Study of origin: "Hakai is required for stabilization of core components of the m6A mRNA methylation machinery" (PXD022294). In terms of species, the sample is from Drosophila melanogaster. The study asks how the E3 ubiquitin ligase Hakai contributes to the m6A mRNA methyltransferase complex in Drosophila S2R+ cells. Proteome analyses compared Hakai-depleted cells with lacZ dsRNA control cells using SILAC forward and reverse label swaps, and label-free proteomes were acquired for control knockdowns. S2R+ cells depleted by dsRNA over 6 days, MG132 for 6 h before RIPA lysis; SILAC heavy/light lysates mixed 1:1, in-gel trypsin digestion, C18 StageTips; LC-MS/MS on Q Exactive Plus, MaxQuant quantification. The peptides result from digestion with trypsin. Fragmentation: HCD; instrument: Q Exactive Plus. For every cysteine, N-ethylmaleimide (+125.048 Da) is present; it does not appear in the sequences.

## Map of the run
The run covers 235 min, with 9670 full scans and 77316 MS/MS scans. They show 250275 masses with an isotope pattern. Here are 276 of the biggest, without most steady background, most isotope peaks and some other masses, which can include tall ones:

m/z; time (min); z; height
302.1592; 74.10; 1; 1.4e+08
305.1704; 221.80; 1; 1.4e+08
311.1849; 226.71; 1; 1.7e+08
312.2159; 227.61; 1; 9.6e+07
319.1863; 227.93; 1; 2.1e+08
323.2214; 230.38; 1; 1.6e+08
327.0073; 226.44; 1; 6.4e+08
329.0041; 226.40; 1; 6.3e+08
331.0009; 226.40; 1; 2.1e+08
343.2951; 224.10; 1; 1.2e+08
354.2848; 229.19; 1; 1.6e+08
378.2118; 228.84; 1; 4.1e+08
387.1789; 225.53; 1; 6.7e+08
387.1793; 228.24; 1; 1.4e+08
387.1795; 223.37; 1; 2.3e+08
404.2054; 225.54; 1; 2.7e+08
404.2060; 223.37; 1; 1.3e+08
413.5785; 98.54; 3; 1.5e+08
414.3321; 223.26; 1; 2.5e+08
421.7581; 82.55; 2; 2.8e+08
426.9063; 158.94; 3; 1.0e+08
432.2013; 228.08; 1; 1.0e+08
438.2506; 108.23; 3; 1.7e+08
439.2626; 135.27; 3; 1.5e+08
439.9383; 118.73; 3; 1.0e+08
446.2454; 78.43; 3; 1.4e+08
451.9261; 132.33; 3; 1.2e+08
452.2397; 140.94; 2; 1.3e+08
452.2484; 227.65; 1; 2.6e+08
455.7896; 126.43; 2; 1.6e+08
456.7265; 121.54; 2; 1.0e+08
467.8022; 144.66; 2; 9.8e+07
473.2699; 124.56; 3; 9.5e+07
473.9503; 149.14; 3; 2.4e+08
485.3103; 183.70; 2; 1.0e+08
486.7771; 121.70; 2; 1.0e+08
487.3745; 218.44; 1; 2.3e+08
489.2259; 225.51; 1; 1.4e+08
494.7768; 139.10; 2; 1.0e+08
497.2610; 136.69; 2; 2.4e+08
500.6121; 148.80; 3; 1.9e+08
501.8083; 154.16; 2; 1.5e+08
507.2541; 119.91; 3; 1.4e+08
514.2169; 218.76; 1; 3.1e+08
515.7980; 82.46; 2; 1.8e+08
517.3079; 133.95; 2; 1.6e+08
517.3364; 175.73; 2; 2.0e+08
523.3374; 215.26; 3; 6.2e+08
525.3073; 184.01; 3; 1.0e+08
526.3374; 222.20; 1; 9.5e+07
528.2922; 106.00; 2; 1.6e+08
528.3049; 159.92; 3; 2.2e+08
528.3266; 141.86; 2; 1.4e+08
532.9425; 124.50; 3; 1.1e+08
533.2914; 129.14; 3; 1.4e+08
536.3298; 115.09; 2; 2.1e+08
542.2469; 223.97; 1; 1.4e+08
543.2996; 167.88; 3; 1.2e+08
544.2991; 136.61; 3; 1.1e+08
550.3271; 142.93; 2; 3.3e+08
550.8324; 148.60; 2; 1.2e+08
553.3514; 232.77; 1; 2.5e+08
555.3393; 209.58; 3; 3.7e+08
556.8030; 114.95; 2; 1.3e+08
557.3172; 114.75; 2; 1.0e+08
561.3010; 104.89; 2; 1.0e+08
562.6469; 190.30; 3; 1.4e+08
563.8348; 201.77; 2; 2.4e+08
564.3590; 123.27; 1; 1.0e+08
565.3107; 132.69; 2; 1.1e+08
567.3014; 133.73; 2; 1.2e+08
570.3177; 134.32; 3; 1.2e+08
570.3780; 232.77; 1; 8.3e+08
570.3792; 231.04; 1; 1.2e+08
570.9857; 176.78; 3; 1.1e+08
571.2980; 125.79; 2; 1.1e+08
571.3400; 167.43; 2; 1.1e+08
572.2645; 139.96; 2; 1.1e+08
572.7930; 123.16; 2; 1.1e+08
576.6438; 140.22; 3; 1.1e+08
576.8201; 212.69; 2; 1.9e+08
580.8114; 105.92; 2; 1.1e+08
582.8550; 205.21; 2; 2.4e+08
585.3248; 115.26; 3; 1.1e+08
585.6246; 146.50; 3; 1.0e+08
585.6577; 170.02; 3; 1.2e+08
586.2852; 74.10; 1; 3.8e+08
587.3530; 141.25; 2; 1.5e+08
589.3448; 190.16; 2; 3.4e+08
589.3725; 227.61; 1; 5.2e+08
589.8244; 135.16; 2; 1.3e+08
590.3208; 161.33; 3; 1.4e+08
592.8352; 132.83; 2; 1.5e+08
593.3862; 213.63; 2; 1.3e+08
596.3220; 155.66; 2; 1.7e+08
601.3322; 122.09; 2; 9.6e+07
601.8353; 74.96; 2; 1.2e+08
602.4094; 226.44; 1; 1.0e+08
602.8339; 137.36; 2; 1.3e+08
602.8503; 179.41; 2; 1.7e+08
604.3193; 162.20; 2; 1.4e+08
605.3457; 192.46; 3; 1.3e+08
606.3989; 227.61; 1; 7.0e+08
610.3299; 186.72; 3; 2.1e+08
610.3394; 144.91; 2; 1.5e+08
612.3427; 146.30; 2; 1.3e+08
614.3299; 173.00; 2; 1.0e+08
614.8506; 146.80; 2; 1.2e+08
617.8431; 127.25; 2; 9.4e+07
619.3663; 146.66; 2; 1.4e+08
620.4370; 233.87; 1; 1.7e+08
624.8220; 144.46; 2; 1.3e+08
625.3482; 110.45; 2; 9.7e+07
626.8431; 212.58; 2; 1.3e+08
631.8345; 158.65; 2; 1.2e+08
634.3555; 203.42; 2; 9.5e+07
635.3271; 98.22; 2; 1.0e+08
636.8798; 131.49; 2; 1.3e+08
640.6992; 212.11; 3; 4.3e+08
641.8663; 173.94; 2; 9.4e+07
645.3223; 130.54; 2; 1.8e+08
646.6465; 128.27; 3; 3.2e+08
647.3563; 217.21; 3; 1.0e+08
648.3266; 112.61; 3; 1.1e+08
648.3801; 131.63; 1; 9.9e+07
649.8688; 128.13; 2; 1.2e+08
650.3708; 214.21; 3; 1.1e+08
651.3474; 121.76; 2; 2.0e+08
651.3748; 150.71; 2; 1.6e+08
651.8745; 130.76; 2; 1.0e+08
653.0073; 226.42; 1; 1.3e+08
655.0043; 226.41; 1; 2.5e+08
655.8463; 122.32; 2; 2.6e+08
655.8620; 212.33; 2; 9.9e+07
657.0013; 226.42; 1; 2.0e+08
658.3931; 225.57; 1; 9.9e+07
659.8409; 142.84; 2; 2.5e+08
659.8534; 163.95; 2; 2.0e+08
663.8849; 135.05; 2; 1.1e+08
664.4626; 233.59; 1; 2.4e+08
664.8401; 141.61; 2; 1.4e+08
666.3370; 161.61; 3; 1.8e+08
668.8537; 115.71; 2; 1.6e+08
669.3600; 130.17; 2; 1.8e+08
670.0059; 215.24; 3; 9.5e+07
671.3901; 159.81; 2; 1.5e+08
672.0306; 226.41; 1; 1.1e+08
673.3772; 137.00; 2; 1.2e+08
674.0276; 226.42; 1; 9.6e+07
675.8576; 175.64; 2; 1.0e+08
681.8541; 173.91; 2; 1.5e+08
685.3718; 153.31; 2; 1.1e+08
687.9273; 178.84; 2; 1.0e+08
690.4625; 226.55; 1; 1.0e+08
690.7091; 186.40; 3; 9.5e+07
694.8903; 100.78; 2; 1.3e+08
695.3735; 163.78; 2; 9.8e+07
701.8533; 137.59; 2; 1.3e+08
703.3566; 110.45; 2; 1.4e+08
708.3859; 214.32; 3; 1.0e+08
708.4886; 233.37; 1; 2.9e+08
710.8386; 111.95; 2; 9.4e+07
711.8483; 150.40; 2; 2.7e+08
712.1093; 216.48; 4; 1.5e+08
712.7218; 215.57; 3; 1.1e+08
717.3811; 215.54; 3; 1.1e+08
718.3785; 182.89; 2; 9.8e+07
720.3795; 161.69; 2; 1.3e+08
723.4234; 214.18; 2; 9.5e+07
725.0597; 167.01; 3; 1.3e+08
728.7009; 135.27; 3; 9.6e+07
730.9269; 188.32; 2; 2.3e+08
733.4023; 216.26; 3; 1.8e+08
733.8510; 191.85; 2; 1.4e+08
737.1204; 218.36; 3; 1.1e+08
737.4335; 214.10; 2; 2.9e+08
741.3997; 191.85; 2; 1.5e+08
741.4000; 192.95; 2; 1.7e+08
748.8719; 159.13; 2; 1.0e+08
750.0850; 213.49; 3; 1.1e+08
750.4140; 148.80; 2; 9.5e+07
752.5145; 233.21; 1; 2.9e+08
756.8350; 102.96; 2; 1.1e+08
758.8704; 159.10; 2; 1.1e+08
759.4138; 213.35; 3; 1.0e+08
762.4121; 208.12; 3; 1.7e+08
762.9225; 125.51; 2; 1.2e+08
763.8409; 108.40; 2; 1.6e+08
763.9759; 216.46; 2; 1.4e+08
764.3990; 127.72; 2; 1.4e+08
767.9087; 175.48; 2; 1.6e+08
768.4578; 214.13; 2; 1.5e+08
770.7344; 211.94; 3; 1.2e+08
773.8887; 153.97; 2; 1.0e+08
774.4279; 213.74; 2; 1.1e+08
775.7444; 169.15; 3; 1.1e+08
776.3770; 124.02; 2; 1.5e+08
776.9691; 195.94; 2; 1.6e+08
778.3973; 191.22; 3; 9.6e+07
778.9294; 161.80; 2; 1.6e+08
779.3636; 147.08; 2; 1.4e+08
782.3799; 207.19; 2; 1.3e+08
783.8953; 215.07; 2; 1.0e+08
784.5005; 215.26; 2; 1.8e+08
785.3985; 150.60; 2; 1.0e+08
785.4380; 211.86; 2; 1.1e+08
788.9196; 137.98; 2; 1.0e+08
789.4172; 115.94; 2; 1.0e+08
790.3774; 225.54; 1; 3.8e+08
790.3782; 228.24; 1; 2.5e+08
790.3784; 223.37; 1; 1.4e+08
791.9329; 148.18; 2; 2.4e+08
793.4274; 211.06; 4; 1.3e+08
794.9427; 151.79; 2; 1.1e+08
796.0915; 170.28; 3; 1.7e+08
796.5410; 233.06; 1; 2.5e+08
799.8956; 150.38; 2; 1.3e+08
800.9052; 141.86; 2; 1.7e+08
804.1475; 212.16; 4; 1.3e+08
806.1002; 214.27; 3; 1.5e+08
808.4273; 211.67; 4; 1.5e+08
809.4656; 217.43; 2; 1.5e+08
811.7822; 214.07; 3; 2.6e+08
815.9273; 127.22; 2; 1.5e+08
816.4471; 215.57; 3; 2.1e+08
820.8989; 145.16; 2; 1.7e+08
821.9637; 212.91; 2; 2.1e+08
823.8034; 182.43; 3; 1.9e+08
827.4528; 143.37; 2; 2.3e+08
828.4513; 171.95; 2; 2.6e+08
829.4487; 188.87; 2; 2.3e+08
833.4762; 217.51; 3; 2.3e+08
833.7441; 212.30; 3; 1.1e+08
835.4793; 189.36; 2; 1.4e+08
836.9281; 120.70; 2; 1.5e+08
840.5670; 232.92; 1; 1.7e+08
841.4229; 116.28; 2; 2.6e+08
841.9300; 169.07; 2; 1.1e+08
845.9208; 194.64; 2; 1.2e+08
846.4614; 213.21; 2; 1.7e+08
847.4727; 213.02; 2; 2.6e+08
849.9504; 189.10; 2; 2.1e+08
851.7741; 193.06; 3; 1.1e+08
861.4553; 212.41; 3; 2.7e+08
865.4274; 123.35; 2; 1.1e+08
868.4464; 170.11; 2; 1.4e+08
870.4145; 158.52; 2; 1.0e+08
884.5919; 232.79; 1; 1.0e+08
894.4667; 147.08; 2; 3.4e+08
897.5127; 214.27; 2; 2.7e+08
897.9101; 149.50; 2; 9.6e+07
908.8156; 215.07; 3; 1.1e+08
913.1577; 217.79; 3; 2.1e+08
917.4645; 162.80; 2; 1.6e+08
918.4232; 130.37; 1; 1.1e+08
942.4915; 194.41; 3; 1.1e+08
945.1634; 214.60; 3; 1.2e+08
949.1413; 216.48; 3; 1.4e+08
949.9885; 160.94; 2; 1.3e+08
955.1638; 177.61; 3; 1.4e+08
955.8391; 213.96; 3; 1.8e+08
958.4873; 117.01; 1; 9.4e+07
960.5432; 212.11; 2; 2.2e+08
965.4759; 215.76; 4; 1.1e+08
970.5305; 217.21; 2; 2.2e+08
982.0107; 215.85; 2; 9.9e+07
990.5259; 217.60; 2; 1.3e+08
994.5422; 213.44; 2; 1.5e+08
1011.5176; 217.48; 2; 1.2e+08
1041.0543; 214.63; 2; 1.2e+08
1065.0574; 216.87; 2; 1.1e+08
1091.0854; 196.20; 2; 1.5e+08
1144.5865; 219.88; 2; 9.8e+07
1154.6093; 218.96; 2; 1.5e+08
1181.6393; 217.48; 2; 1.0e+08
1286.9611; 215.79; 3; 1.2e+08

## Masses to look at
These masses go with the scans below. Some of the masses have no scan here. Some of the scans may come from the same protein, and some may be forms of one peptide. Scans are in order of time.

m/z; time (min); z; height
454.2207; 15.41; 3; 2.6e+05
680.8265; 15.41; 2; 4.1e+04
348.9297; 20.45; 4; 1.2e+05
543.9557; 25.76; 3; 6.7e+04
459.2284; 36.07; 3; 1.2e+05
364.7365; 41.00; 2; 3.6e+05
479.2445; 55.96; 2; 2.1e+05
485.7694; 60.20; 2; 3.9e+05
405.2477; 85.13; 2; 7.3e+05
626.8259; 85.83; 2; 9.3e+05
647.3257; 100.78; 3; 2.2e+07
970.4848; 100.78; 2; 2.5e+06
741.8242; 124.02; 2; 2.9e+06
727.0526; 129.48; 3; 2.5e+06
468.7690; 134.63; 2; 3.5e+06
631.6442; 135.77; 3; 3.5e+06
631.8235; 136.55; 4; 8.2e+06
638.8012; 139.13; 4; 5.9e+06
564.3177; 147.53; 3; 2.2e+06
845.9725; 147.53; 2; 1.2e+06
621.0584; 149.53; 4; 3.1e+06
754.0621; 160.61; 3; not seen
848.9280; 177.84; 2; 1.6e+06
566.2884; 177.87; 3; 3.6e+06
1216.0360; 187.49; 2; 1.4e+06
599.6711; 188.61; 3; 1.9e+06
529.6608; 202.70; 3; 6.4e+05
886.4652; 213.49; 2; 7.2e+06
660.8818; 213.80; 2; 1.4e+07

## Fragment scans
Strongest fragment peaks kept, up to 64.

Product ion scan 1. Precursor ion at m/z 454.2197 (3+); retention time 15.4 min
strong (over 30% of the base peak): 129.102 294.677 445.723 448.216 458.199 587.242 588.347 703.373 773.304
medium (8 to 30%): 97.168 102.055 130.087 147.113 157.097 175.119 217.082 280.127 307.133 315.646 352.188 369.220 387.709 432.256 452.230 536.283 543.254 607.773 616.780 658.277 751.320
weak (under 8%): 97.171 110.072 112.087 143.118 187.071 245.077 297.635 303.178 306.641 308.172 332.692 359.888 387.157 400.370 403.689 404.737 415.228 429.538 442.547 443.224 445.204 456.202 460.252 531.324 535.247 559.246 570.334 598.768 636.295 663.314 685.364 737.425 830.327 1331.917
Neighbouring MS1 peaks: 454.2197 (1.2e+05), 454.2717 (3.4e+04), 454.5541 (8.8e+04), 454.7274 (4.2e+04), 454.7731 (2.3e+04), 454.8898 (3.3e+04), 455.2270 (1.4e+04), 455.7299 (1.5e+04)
Top candidate: GREDEADGVREK, very high, 99%
Peaks accounted for: 147.11 = y1 | 432.26 = y3 | 531.32 = y4 | 588.35 = y5 | 294.68 = y5^2 | 703.37 = y6 | 352.19 = y6^2 | 387.71 = y7^2 | 452.23 = y8^2 | 458.20 = b4 | 587.24 = b5 | 658.28 = b6 | 773.30 = b7 | 387.16 = b7^2 | 830.33 = b8 | 543.25 = b10^2 | 607.77 = b11^2 | 129.10 = y1-H2O | 130.09 = y1-NH3 | 415.23 = y3-NH3 | 570.33 = y5-H2O | 685.36 = y6-H2O | 443.22 = y8-H2O^2 | 598.77 = b11-H2O^2 | 559.25 = a5 | 448.22 = precursor-H2O^3 | 157.10 = int GV | 187.07 = int AD | 217.08 = int ED-CO | 245.08 = int ED | 102.06 = immonium E | 112.09 = immonium R-NH3

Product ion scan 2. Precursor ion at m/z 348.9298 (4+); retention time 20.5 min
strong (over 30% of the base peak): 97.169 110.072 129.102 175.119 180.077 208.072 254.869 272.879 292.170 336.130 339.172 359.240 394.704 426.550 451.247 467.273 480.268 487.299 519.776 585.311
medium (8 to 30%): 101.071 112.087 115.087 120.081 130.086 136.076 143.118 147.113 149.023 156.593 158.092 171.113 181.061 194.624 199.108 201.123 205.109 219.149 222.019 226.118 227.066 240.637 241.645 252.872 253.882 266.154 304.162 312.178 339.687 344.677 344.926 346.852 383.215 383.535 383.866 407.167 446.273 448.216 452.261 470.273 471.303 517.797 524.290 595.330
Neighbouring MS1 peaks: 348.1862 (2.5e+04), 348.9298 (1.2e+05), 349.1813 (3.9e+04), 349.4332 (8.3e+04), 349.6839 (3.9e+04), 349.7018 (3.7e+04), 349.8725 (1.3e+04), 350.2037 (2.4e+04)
Top candidate: QDDTVRPTPAHR, very high, 99%
Peaks accounted for: 175.12 = y1 | 312.18 = y2 | 156.59 = y2^2 | 383.22 = y3 | 480.27 = y4 | 240.64 = y4^2 | 339.69 = y6^2 | 467.27 = y8^2 | 517.80 = y9^2 | 158.09 = y1-NH3 | 227.07 = b2-NH3 | 448.22 = b8-H2O^2 | 101.07 = a1 | 344.68 = precursor-NH3^4 | 452.26 = int RPTP | 110.07 = immonium H | 112.09 = immonium R-NH3 | 344.93 = precursor-NH3^4 M+1

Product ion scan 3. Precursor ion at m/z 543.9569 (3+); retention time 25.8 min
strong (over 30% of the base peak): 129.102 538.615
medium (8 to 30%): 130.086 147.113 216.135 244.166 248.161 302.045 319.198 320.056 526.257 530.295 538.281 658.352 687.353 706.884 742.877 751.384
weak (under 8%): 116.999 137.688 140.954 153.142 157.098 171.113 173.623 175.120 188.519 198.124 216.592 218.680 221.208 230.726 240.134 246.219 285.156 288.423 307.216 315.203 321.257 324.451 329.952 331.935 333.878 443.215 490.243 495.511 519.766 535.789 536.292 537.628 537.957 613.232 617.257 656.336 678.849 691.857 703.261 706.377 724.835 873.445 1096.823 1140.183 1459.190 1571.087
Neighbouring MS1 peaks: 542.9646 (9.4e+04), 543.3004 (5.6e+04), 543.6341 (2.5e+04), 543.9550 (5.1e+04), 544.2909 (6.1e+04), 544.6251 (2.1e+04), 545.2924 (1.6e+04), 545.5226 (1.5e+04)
Top candidate: KQQAAEREEQLATK, high, 90%
Peaks accounted for: 147.11 = y1 | 248.16 = y2 | 319.20 = y3 | 687.35 = y12^2 | 751.38 = y13^2 | 656.34 = b6 | 691.86 = b12^2 | 129.10 = y1-H2O | 130.09 = y1-NH3 | 742.88 = y13-NH3^2 | 240.13 = b2-NH3 | 537.96 = precursor-H2O^3 | 538.28 = precursor-NH3^3 | 538.62 = precursor-NH3^3 M+1
Probable second peptide in the scan: SKVDKPVTNGAPNATK/3 at m/z 542.97, with 216.14 = b2 | 315.20 = b3 | 530.30 = y5 | 658.35 = y7 | 873.45 = y9

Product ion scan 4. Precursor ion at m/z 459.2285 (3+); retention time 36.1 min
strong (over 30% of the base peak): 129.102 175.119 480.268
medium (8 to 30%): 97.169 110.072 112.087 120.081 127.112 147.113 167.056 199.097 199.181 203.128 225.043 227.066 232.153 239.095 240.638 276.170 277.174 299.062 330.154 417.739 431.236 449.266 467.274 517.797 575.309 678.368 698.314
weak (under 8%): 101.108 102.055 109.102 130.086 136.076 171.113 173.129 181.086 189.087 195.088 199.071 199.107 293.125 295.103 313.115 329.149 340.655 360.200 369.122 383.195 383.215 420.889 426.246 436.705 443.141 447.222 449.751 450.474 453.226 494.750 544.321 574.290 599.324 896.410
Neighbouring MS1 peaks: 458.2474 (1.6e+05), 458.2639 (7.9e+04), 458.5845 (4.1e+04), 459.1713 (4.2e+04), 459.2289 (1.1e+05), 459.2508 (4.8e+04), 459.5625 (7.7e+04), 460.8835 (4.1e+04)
Compared with scan 2, this peptide measures about 17.03 Da lighter. Shared peaks include scan 2's y1, y3, y4, y4^2, y8^2 and y9^2.
Top candidate: (pyro)-QDDTVRPTPAHR, very high, 99%
Peaks accounted for: 175.12 = y1 | 383.22 = y3 | 480.27 = y4 | 240.64 = y4^2 | 678.37 = y6 | 417.74 = y7^2 | 467.27 = y8^2 | 517.80 = y9^2 | 575.31 = y10^2 | 227.07 = b2 | 443.14 = b4 | 698.31 = b6 | 896.41 = b8 | 340.66 = b6-H2O^2 | 199.07 = a2 | 453.23 = precursor-H2O^3 | 110.07 = immonium H | 112.09 = immonium R-NH3

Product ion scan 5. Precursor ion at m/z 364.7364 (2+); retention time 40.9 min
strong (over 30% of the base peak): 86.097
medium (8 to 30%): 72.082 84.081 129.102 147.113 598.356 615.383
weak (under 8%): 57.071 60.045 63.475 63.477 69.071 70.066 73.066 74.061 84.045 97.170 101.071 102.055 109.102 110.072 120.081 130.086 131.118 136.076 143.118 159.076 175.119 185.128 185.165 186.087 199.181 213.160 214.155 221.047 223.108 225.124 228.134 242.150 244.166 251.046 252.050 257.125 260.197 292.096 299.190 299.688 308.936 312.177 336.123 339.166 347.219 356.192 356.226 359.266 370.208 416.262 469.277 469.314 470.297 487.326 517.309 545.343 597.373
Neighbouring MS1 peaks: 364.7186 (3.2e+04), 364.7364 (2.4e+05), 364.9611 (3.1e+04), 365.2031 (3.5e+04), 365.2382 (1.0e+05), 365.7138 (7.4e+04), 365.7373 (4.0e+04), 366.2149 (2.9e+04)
Top candidate: LGAINIK, low, 40%; QLGAVIK, very low, 5%
The fragments do not clearly separate these candidates.
Peaks accounted for under the best match: 147.11 = y1 | 260.20 = y2 | 487.33 = y4 | 244.17 = y4^2 | 615.38 = y6 | 242.15 = b3 | 469.28 = b5 | 129.10 = y1-H2O | 130.09 = y1-NH3 | 469.31 = y4-H2O | 470.30 = y4-NH3 | 598.36 = y6-NH3 | 143.12 = a2 | 214.16 = a3 | 356.23 = precursor-NH3^2 | 185.13 = int AI | 228.13 = int IN | 356.19 = int GAIN | 84.08 = immonium K-NH3 | 86.10 = immonium L/I

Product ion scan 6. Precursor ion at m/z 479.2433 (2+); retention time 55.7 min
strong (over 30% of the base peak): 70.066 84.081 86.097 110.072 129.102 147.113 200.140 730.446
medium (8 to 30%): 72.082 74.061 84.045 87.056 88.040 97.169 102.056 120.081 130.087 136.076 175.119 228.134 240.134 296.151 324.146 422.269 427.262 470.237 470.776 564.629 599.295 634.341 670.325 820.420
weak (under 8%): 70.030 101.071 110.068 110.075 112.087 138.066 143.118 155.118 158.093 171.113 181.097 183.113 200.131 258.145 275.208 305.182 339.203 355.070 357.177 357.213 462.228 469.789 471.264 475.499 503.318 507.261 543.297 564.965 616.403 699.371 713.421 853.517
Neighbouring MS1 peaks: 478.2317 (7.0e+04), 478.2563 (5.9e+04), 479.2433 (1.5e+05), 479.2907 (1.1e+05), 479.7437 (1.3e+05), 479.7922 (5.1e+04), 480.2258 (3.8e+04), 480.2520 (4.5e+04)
Top candidate: HWELSGTK, very high, 98%
Peaks accounted for: 147.11 = y1 | 305.18 = y3 | 634.34 = y6 | 820.42 = y7 | 324.15 = b2 | 129.10 = y1-H2O | 130.09 = y1-NH3 | 296.15 = a2 | 470.24 = precursor-H2O^2 | 240.13 = int LSG-H2O | 258.15 = int LSG | 74.06 = immonium T | 84.05 = immonium E-H2O | 84.08 = immonium K-NH3 | 86.10 = immonium L/I | 102.06 = immonium E | 110.07 = immonium H

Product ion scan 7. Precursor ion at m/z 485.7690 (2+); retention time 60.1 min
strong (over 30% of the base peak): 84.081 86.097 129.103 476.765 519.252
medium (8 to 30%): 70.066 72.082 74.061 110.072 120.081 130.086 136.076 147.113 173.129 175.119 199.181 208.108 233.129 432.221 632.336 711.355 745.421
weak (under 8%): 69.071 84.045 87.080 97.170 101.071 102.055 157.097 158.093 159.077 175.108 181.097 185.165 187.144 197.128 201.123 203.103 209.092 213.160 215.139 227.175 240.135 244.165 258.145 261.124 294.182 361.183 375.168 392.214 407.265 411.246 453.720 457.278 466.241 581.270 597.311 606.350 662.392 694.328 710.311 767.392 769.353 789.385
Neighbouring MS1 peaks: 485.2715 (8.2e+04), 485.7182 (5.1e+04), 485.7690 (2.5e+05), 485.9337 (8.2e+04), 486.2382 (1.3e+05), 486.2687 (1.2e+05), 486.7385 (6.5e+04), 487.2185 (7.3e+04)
Top candidate: QPILSAGER, high, 95%
Peaks accounted for: 175.12 = y1 | 361.18 = y3 | 432.22 = y4 | 519.25 = y5 | 632.34 = y6 | 745.42 = y7 | 158.09 = y1-NH3 | 208.11 = b2-H2O | 209.09 = b2-NH3 | 101.07 = a1 | 476.77 = precursor-H2O^2 | 159.08 = int SA | 173.13 = int LS-CO | 199.18 = int IL-CO | 201.12 = int LS | 227.18 = int IL | 70.07 = immonium P | 84.05 = immonium E-H2O | 86.10 = immonium L/I | 102.06 = immonium E

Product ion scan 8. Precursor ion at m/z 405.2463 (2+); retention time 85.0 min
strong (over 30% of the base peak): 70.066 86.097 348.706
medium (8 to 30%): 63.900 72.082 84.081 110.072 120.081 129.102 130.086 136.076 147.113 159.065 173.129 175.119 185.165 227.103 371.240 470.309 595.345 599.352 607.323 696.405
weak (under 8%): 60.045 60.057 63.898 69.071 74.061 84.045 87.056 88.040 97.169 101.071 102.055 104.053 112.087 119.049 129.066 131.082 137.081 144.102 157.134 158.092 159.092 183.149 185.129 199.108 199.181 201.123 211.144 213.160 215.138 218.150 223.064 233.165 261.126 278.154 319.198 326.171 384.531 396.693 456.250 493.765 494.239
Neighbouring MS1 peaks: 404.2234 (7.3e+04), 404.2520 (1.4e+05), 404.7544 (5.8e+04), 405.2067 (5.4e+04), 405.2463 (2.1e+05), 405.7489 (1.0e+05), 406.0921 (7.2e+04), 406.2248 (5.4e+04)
Top candidate: IPEVPVR, moderate, 80%
Peaks accounted for: 175.12 = y1 | 371.24 = y3 | 470.31 = y4 | 599.35 = y5 | 696.41 = y6 | 348.71 = y6^2 | 211.14 = b2 | 158.09 = y1-NH3 | 183.15 = a2 | 199.11 = int PE-CO | 227.10 = int PE | 326.17 = int PEV | 70.07 = immonium P | 72.08 = immonium V | 84.05 = immonium E-H2O | 86.10 = immonium L/I | 102.06 = immonium E | 112.09 = immonium R-NH3

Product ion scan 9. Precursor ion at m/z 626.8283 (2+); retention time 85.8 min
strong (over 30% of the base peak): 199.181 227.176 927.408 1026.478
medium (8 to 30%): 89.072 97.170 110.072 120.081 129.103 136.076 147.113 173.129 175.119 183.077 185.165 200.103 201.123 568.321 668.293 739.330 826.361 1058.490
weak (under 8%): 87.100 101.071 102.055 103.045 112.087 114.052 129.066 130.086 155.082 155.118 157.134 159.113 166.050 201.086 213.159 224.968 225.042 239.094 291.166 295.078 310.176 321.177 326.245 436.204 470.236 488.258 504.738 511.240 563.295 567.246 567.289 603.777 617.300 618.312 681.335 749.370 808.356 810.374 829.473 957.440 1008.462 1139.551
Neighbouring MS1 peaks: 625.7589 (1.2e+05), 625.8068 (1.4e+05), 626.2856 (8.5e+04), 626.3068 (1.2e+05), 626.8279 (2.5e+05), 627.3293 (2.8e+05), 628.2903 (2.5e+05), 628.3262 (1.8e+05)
Top candidate: LIVTSATMDSSK, very high, 99%
Peaks accounted for: 147.11 = y1 | 321.18 = y3 | 436.20 = y4 | 567.25 = y5 | 668.29 = y6 | 739.33 = y7 | 826.36 = y8 | 927.41 = y9 | 1026.48 = y10 | 227.18 = b2 | 326.25 = b3 | 129.10 = y1-H2O | 130.09 = y1-NH3 | 808.36 = y8-H2O | 1008.46 = y10-H2O | 504.74 = y10-H2O^2 | 199.18 = a2 | 618.31 = precursor-NH3^2 | 173.13 = int VT-CO | 185.17 = int IV-CO | 201.12 = int VT | 213.16 = int IV

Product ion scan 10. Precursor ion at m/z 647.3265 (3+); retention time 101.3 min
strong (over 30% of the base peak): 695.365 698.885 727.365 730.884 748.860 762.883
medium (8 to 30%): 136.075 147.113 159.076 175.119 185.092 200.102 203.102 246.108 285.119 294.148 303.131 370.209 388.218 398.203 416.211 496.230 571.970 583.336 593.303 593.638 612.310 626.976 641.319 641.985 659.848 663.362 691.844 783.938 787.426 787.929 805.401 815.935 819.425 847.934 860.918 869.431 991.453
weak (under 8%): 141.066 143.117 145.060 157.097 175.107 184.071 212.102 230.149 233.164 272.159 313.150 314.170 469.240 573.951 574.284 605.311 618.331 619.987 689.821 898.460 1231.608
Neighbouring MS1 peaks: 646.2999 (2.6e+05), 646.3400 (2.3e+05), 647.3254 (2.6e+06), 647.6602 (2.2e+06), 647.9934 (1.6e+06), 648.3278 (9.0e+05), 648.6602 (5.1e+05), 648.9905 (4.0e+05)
Top candidate: TTQLTQYLHEDGYSKR, high, 90%
Peaks accounted for: 175.12 = y1 | 991.45 = y8 | 496.23 = y8^2 | 748.86 = y12^2 | 805.40 = y13^2 | 869.43 = y14^2 | 203.10 = b2 | 593.30 = y5-NH3 | 689.82 = y11-NH3^2 | 860.92 = y14-NH3^2 | 185.09 = b2-H2O | 313.15 = b3-H2O | 175.11 = a2 | 641.32 = precursor-H2O^3 | 136.08 = immonium Y

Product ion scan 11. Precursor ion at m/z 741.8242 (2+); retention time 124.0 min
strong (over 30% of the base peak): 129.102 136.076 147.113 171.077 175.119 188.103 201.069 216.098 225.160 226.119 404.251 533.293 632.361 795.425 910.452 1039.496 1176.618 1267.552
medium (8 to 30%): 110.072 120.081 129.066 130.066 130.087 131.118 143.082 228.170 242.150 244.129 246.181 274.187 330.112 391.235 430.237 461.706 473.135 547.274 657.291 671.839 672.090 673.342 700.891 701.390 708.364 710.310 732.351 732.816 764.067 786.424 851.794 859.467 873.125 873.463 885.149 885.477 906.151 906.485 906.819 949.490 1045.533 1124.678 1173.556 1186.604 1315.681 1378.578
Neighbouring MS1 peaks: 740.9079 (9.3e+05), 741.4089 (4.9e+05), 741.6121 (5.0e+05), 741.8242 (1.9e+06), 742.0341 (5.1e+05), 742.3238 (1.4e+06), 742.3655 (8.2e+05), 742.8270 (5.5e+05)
Top candidate: NTCEDYVESAVK, very high, 99%
Peaks accounted for: 147.11 = y1 | 246.18 = y2 | 404.25 = y4 | 533.29 = y5 | 632.36 = y6 | 795.43 = y7 | 910.45 = y8 | 1039.50 = y9 | 1267.55 = y10 | 216.10 = b2 | 129.10 = y1-H2O | 130.09 = y1-NH3 | 228.17 = y2-H2O | 188.10 = a2 | 732.82 = precursor-H2O^2 | 473.14 = int CED | 136.08 = immonium Y

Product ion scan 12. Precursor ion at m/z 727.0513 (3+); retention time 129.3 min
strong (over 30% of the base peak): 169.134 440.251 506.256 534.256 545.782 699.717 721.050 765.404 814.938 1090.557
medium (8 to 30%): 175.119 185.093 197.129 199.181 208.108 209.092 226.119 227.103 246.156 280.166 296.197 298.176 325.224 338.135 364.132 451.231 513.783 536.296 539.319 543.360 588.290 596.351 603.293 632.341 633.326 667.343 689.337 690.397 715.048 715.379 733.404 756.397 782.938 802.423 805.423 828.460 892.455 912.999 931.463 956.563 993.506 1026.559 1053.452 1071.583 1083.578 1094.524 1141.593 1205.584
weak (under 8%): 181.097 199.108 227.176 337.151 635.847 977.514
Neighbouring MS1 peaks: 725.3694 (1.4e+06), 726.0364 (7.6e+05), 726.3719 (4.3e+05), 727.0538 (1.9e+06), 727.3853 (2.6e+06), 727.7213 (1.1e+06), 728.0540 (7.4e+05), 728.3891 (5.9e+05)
Top candidate: QPEPVVPVKDPTSDM(ox)ALLAR, very high, 99%
Peaks accounted for: 175.12 = y1 | 246.16 = y2 | 543.36 = y5 | 690.40 = y6 | 805.42 = y7 | 892.46 = y8 | 993.51 = y9 | 1090.56 = y10 | 545.78 = y10^2 | 1205.58 = y11 | 603.29 = y11^2 | 667.34 = y12^2 | 765.40 = y14^2 | 814.94 = y15^2 | 913.00 = y17^2 | 977.51 = y18^2 | 226.12 = b2 | 1026.56 = y10-CH4SO | 513.78 = y10-CH4SO^2 | 1141.59 = y11-CH4SO | 733.40 = y14-CH4SO^2 | 756.40 = y14-H2O^2 | 782.94 = y15-CH4SO^2 | 208.11 = b2-H2O | 209.09 = b2-NH3 | 337.15 = b3-H2O | 338.14 = b3-NH3 | 534.26 = b5-NH3 | 632.34 = b6-H2O | 633.33 = b6-NH3 | 828.46 = b8-H2O | 956.56 = b9-H2O | 1071.58 = b10-H2O | 536.30 = b10-H2O^2 | 721.05 = precursor-H2O^3 | 169.13 = int PV-CO | 181.10 = int PT-H2O | 197.13 = int PV | 199.11 = int PT | 199.18 = int LL-CO | 227.10 = int PE | 227.18 = int LL | 296.20 = int PVV | 325.22 = int PVK | 440.25 = int PVKD

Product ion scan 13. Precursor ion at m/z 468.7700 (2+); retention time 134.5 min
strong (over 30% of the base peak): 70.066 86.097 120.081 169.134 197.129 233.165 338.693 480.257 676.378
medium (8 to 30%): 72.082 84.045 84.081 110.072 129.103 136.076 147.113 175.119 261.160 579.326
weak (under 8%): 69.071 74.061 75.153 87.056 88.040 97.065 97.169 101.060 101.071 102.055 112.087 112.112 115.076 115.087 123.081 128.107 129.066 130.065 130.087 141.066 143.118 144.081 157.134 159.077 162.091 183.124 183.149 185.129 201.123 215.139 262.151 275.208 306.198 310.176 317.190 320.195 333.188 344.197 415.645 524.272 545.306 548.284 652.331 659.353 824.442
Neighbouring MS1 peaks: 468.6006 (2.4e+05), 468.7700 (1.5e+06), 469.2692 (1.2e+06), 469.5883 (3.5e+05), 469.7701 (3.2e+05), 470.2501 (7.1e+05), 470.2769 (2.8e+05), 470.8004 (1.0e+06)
Top candidate: FLPVFASR, very high, 99%
Peaks accounted for: 175.12 = y1 | 262.15 = y2 | 333.19 = y3 | 480.26 = y4 | 579.33 = y5 | 676.38 = y6 | 338.69 = y6^2 | 261.16 = b2 | 659.35 = y6-NH3 | 233.17 = a2 | 141.07 = int AS-H2O | 159.08 = int AS | 169.13 = int PV-CO | 197.13 = int PV | 344.20 = int PVF | 70.07 = immonium P | 72.08 = immonium V | 86.10 = immonium L/I | 112.09 = immonium R-NH3 | 120.08 = immonium F

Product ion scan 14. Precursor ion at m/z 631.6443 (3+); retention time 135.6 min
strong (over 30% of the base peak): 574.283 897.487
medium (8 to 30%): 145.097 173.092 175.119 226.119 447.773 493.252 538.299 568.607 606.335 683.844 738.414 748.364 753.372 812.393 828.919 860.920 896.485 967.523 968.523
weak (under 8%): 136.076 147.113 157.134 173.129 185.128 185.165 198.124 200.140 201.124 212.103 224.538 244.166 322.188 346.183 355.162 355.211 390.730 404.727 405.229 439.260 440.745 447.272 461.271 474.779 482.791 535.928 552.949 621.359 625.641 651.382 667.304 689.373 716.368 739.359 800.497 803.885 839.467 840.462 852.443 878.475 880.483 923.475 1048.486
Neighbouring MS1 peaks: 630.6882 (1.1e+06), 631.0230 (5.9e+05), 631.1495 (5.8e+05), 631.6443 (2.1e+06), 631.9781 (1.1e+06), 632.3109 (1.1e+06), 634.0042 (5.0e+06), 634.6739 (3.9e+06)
Top candidate: ATPQEAEDKAVM(ox)LFGNR, very high, 99%
Peaks accounted for: 175.12 = y1 | 346.18 = y3 | 493.25 = y4 | 606.34 = y5 | 753.37 = y6 | 852.44 = y7 | 923.48 = y8 | 683.84 = y12^2 | 748.36 = y13^2 | 812.39 = y14^2 | 860.92 = y15^2 | 574.28 = y15^3 | 173.09 = b2 | 689.37 = y6-CH4SO | 716.37 = y13-CH4SO^2 | 739.36 = y13-H2O^2 | 803.89 = y14-NH3^2 | 828.92 = y15-CH4SO^2 | 145.10 = a2 | 625.64 = precursor-H2O^3 | 355.16 = int PQE

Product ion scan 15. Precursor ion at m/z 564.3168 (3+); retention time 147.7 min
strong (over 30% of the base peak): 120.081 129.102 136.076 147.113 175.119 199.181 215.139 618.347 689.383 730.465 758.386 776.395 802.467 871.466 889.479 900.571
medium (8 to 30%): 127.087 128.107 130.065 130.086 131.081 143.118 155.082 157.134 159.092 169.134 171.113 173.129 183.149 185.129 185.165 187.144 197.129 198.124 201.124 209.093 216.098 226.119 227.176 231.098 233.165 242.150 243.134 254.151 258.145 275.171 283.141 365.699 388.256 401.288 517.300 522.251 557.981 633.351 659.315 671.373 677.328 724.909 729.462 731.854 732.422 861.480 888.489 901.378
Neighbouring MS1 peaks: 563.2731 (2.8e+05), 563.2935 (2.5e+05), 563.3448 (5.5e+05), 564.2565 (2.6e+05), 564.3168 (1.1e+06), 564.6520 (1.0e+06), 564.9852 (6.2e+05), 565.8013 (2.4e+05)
Top candidate: EIYRDVLLATEIQK, very high, 99%
Peaks accounted for: 147.11 = y1 | 275.17 = y2 | 388.26 = y3 | 517.30 = y4 | 618.35 = y5 | 689.38 = y6 | 802.47 = y7 | 724.91 = y12^2 | 243.13 = b2 | 677.33 = b5 | 776.40 = b6 | 889.48 = b7 | 129.10 = y1-H2O | 130.09 = y1-NH3 | 258.15 = y2-NH3 | 671.37 = y6-H2O | 659.32 = b5-H2O | 758.39 = b6-H2O | 871.47 = b7-H2O | 215.14 = a2 | 861.48 = a7 | 136.08 = immonium Y

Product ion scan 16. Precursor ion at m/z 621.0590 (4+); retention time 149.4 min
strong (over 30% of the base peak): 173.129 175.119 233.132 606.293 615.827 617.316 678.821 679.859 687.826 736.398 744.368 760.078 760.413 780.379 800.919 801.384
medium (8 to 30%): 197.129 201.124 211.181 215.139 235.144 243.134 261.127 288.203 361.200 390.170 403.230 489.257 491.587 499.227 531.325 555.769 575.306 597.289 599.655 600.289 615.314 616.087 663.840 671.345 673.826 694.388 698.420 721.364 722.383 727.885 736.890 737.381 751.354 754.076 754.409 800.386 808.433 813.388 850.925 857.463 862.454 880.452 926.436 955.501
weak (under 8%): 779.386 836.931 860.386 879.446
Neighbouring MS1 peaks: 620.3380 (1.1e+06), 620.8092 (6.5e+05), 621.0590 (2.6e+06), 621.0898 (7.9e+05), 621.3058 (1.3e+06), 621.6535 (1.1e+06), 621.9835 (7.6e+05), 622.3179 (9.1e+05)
Top candidate: FQRPESDHLTYLNVYQQWR with an M+1 precursor, very high, 99%
Peaks accounted for: 175.12 = y1 | 361.20 = y2 | 489.26 = y3 | 617.32 = y4 | 780.38 = y5 | 879.45 = y6 | 860.39 = b7 | 499.23 = b8^2 | 555.77 = b9^2 | 606.29 = b10^2 | 687.83 = b11^2 | 744.37 = b12^2 | 801.38 = b13^2 | 850.93 = b14^2 | 600.29 = y4-NH3 | 597.29 = b10-H2O^2 | 678.82 = b11-H2O^2 | 880.45 = y6 M+1

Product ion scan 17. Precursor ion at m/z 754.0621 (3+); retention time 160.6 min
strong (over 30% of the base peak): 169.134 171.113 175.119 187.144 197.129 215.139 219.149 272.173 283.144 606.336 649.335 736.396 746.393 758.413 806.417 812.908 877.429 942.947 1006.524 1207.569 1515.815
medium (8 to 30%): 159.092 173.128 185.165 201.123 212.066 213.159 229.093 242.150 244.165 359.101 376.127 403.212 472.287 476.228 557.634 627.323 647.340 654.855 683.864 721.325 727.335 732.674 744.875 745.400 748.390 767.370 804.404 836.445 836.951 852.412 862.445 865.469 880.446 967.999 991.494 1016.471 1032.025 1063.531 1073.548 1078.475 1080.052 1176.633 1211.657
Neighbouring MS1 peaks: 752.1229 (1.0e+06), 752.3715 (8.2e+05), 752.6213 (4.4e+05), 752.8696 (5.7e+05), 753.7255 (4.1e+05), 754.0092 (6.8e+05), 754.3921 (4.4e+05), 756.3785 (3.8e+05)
Top candidate: no confident match

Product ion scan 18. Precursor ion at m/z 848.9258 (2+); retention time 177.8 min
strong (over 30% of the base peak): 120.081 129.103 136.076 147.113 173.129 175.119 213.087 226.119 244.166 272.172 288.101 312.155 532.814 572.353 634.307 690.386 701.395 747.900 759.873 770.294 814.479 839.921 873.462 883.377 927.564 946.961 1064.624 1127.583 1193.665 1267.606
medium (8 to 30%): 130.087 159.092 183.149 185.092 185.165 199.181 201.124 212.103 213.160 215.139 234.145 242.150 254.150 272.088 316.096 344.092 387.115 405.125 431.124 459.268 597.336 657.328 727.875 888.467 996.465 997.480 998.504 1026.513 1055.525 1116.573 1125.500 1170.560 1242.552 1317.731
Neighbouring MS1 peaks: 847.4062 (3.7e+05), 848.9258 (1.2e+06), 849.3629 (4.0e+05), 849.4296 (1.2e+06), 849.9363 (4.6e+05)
Top candidate: SDDSVEHLLELGNIR, very high, 99%
Peaks accounted for: 175.12 = y1 | 459.27 = y4 | 572.35 = y5 | 701.40 = y6 | 814.48 = y7 | 927.56 = y8 | 1064.62 = y9 | 532.81 = y9^2 | 1193.67 = y10 | 597.34 = y10^2 | 690.39 = y12^2 | 747.90 = y13^2 | 405.13 = b4 | 770.29 = b7 | 883.38 = b8 | 996.47 = b9 | 1125.50 = b10 | 387.12 = b4-H2O | 839.92 = precursor-H2O^2

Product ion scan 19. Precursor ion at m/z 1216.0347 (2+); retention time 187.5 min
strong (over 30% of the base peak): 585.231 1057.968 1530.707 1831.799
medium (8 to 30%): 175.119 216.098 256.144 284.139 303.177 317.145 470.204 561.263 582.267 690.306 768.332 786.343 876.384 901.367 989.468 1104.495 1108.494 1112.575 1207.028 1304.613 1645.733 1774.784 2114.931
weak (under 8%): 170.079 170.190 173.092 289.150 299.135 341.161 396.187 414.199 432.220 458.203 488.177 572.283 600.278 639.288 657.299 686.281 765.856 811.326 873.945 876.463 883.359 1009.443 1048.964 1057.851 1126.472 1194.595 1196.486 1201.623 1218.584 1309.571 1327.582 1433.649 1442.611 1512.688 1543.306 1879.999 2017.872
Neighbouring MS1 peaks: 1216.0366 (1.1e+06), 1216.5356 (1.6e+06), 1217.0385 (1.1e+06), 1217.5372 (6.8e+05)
Top candidate: SGATPWGEDPESLDLWEEEQR, very high, 99%
Peaks accounted for: 175.12 = y1 | 303.18 = y2 | 432.22 = y3 | 561.26 = y4 | 690.31 = y5 | 876.38 = y6 | 989.47 = y7 | 1104.50 = y8 | 1304.61 = y10 | 1433.65 = y11 | 1530.71 = y12 | 765.86 = y12^2 | 1645.73 = y13 | 1774.78 = y14 | 1831.80 = y15 | 2017.87 = y16 | 1009.44 = y16^2 | 2114.93 = y17 | 1057.97 = y17^2 | 1108.49 = y18^2 | 216.10 = b3 | 317.15 = b4 | 414.20 = b5 | 600.28 = b6 | 657.30 = b7 | 786.34 = b8 | 901.37 = b9 | 1327.58 = b13 | 1442.61 = b14 | 1512.69 = y12-H2O | 1048.96 = y17-H2O^2 | 299.14 = b4-H2O | 396.19 = b5-H2O | 582.27 = b6-H2O | 639.29 = b7-H2O | 768.33 = b8-H2O | 883.36 = b9-H2O | 1196.49 = b12-H2O | 1309.57 = b13-H2O | 289.15 = a4 | 572.28 = a6 | 1207.03 = precursor-H2O^2 | 173.09 = int AT | 256.14 = int PW-CO | 284.14 = int PW | 341.16 = int PWG | 470.20 = int PWGE | 488.18 = int WGED | 585.23 = int PWGED

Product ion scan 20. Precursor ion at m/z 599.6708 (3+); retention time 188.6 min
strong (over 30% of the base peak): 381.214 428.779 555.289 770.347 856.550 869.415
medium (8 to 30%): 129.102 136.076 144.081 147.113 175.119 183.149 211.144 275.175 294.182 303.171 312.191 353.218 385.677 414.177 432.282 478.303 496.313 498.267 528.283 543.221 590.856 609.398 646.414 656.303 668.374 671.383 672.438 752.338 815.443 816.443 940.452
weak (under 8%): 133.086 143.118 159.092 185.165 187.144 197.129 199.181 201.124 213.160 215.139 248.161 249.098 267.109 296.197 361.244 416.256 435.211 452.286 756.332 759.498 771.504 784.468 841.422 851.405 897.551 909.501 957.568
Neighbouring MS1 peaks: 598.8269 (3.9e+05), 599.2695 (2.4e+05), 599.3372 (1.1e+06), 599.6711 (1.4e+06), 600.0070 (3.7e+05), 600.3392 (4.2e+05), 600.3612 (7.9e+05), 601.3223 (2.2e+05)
Top candidate: EHFEINVAPITIAITK with an M+1 precursor, very high, 99%
Peaks accounted for: 147.11 = y1 | 248.16 = y2 | 361.24 = y3 | 432.28 = y4 | 646.41 = y6 | 759.50 = y7 | 856.55 = y8 | 428.78 = y8^2 | 267.11 = b2 | 414.18 = b3 | 543.22 = b4 | 656.30 = b5 | 770.35 = b6 | 385.68 = b6^2 | 869.42 = b7 | 435.21 = b7^2 | 940.45 = b8 | 129.10 = y1-H2O | 249.10 = b2-H2O | 752.34 = b6-H2O | 851.41 = b7-H2O | 816.44 = b15-H2O^2 | 841.42 = a7 | 183.15 = int PI-CO | 187.14 = int IT-CO | 197.13 = int IT-H2O | 211.14 = int PI | 215.14 = int IT | 294.18 = int PIT-H2O | 312.19 = int PIT | 496.31 = int PITIA | 609.40 = int PITIAI

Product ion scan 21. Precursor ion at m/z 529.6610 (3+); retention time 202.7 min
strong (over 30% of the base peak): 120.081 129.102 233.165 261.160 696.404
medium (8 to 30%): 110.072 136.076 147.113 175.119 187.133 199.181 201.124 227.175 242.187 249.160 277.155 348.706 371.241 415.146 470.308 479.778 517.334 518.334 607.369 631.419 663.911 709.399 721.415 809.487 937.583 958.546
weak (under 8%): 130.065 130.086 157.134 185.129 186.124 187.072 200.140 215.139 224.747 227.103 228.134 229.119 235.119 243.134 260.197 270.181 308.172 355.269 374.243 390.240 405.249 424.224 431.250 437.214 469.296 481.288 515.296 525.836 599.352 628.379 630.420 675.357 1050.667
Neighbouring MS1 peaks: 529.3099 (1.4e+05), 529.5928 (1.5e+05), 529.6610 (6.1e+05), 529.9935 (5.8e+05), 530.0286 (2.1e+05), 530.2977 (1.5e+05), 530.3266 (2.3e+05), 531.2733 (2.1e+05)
Top candidate: LFIYIKIPEVPVR, very high, 99%
Peaks accounted for: 175.12 = y1 | 371.24 = y3 | 186.12 = y3^2 | 470.31 = y4 | 599.35 = y5 | 696.40 = y6 | 348.71 = y6^2 | 809.49 = y7 | 405.25 = y7^2 | 937.58 = y8 | 469.30 = y8^2 | 1050.67 = y9 | 525.84 = y9^2 | 607.37 = y10^2 | 663.91 = y11^2 | 261.16 = b2 | 374.24 = b3 | 233.17 = a2 | 201.12 = int EV-CO | 227.10 = int PE | 229.12 = int EV | 242.19 = int IK | 249.16 = int IY-CO | 277.16 = int IY | 355.27 = int IKI | 390.24 = int IYI | 424.22 = int FIY | 518.33 = int IYIK | 120.08 = immonium F | 136.08 = immonium Y

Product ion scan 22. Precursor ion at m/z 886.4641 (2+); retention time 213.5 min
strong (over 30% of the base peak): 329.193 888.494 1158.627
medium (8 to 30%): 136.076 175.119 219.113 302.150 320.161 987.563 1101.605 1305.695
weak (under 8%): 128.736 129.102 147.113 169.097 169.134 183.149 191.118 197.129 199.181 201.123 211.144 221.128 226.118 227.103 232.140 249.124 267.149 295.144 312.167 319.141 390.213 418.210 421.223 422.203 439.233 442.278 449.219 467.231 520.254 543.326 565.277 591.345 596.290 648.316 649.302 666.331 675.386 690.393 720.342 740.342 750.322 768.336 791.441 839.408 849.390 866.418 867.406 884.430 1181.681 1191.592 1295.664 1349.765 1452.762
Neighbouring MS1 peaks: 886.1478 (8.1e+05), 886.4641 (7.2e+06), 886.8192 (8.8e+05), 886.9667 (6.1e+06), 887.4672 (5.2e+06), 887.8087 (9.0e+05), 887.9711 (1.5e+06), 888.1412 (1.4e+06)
Top candidate: FATFFGNVPTFTIPGR, very high, 99%
Peaks accounted for: 175.12 = y1 | 232.14 = y2 | 329.19 = y3 | 442.28 = y4 | 543.33 = y5 | 690.39 = y6 | 791.44 = y7 | 888.49 = y8 | 987.56 = y9 | 1101.61 = y10 | 1158.63 = y11 | 1305.70 = y12 | 1452.76 = y13 | 219.11 = b2 | 320.16 = b3 | 467.23 = b4 | 884.43 = b8 | 312.17 = y3-NH3 | 302.15 = b3-H2O | 449.22 = b4-H2O | 596.29 = b5-H2O | 768.34 = b7-NH3 | 866.42 = b8-H2O | 867.41 = b8-NH3 | 191.12 = a2 | 439.23 = a4 | 169.13 = int VP-CO | 183.15 = int IP-CO | 197.13 = int VP | 211.14 = int IP | 221.13 = int TF-CO | 249.12 = int TF | 267.15 = int FF-CO | 295.14 = int FF | 319.14 = int FGN | 418.21 = int FGNV

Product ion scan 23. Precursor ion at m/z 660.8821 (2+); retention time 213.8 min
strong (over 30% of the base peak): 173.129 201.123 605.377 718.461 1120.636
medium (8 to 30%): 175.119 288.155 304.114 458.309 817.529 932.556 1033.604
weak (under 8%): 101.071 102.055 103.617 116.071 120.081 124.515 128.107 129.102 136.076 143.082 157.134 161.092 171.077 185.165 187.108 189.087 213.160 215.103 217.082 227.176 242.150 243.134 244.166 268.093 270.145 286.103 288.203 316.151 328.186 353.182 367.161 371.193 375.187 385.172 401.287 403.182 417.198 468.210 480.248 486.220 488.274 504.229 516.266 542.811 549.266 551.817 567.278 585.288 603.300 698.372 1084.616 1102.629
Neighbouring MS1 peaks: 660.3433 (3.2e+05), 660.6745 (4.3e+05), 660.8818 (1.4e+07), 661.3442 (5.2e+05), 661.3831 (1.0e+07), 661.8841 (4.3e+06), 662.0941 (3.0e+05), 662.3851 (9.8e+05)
Top candidate: SLSTDVLFGLLR, very high, 99%
Peaks accounted for: 175.12 = y1 | 288.20 = y2 | 401.29 = y3 | 458.31 = y4 | 605.38 = y5 | 718.46 = y6 | 817.53 = y7 | 932.56 = y8 | 1033.60 = y9 | 1120.64 = y10 | 201.12 = b2 | 288.16 = b3 | 504.23 = b5 | 603.30 = b6 | 1102.63 = y10-H2O | 551.82 = y10-H2O^2 | 270.15 = b3-H2O | 371.19 = b4-H2O | 486.22 = b5-H2O | 585.29 = b6-H2O | 698.37 = b7-H2O | 173.13 = a2 | 161.09 = int ST-CO | 171.08 = int ST-H2O | 185.17 = int VL-CO | 187.11 = int DV-CO | 189.09 = int ST | 213.16 = int VL | 215.10 = int DV | 217.08 = int TD | 227.18 = int LL | 286.10 = int STD-H2O | 304.11 = int STD | 316.15 = int TDV | 328.19 = int DVL | 403.18 = int STDV | 417.20 = int LSTD | 120.08 = immonium F

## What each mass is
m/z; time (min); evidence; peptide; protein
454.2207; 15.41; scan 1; GREDEADGVREK; Prp16
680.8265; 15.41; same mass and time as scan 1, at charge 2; GREDEADGVREK; Prp16
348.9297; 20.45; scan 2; QDDTVRPTPAHR; Prp16
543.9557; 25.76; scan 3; KQQAAEREEQLATK; Prp16
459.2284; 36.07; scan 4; (pyro)-QDDTVRPTPAHR; Prp16
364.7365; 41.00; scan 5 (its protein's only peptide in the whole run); LGAINIK (only a guess); LP22553p1 (I0E2K1), if the peptide is right (rests on one peptide)
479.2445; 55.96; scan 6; HWELSGTK; Prp16
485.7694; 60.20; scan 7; QPILSAGER; hob
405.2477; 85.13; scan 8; IPEVPVR (uncertain); hob, if the peptide is right
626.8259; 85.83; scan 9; LIVTSATMDSSK; Prp16
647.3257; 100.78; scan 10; TTQLTQYLHEDGYSKR; Prp16
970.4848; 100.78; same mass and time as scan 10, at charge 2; TTQLTQYLHEDGYSKR; Prp16
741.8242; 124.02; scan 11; NTCEDYVESAVK; Prp16
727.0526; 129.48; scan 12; QPEPVVPVKDPTSDM(ox)ALLAR; Prp16
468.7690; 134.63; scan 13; FLPVFASR; Prp16
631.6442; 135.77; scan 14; ATPQEAEDKAVM(ox)LFGNR; hob
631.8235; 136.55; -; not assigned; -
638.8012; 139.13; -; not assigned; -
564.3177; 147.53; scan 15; EIYRDVLLATEIQK; hob
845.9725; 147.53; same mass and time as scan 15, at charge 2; EIYRDVLLATEIQK; hob
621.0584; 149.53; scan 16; FQRPESDHLTYLNVYQQWR with an M+1 precursor; Prp16
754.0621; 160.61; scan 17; not assigned; -
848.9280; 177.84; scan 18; SDDSVEHLLELGNIR; hob
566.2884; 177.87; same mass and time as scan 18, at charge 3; SDDSVEHLLELGNIR; hob
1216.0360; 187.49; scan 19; SGATPWGEDPESLDLWEEEQR; Prp16
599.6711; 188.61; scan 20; EHFEINVAPITIAITK with an M+1 precursor; hob
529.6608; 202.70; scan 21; LFIYIKIPEVPVR; hob
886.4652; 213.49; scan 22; FATFFGNVPTFTIPGR; Prp16
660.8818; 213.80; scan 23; SLSTDVLFGLLR; Prp16

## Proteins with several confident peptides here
- Scans 1, 2, 3, 4, 6, 9, 10, 11, 12, 13, 16, 19, 22 and 23: 13 peptides of RNA helicase (Prp16, Q9VY54). These scans cover residues 277-288, 299-319, 425-444, 466-473, 533-540, 564-579, 660-671, 682-709, 720-731, 991-1021 and 1189-1202 of its 1222 residues.
- Scans 7, 14, 15, 18, 20 and 21: 6 peptides of Protein hobbit (hob, Q9VZS7). These scans cover residues 2012-2026, 2034-2047, 2075-2090, 2175-2187 and 2250-2275 of its 2300 residues. Scan 8 may belong here too.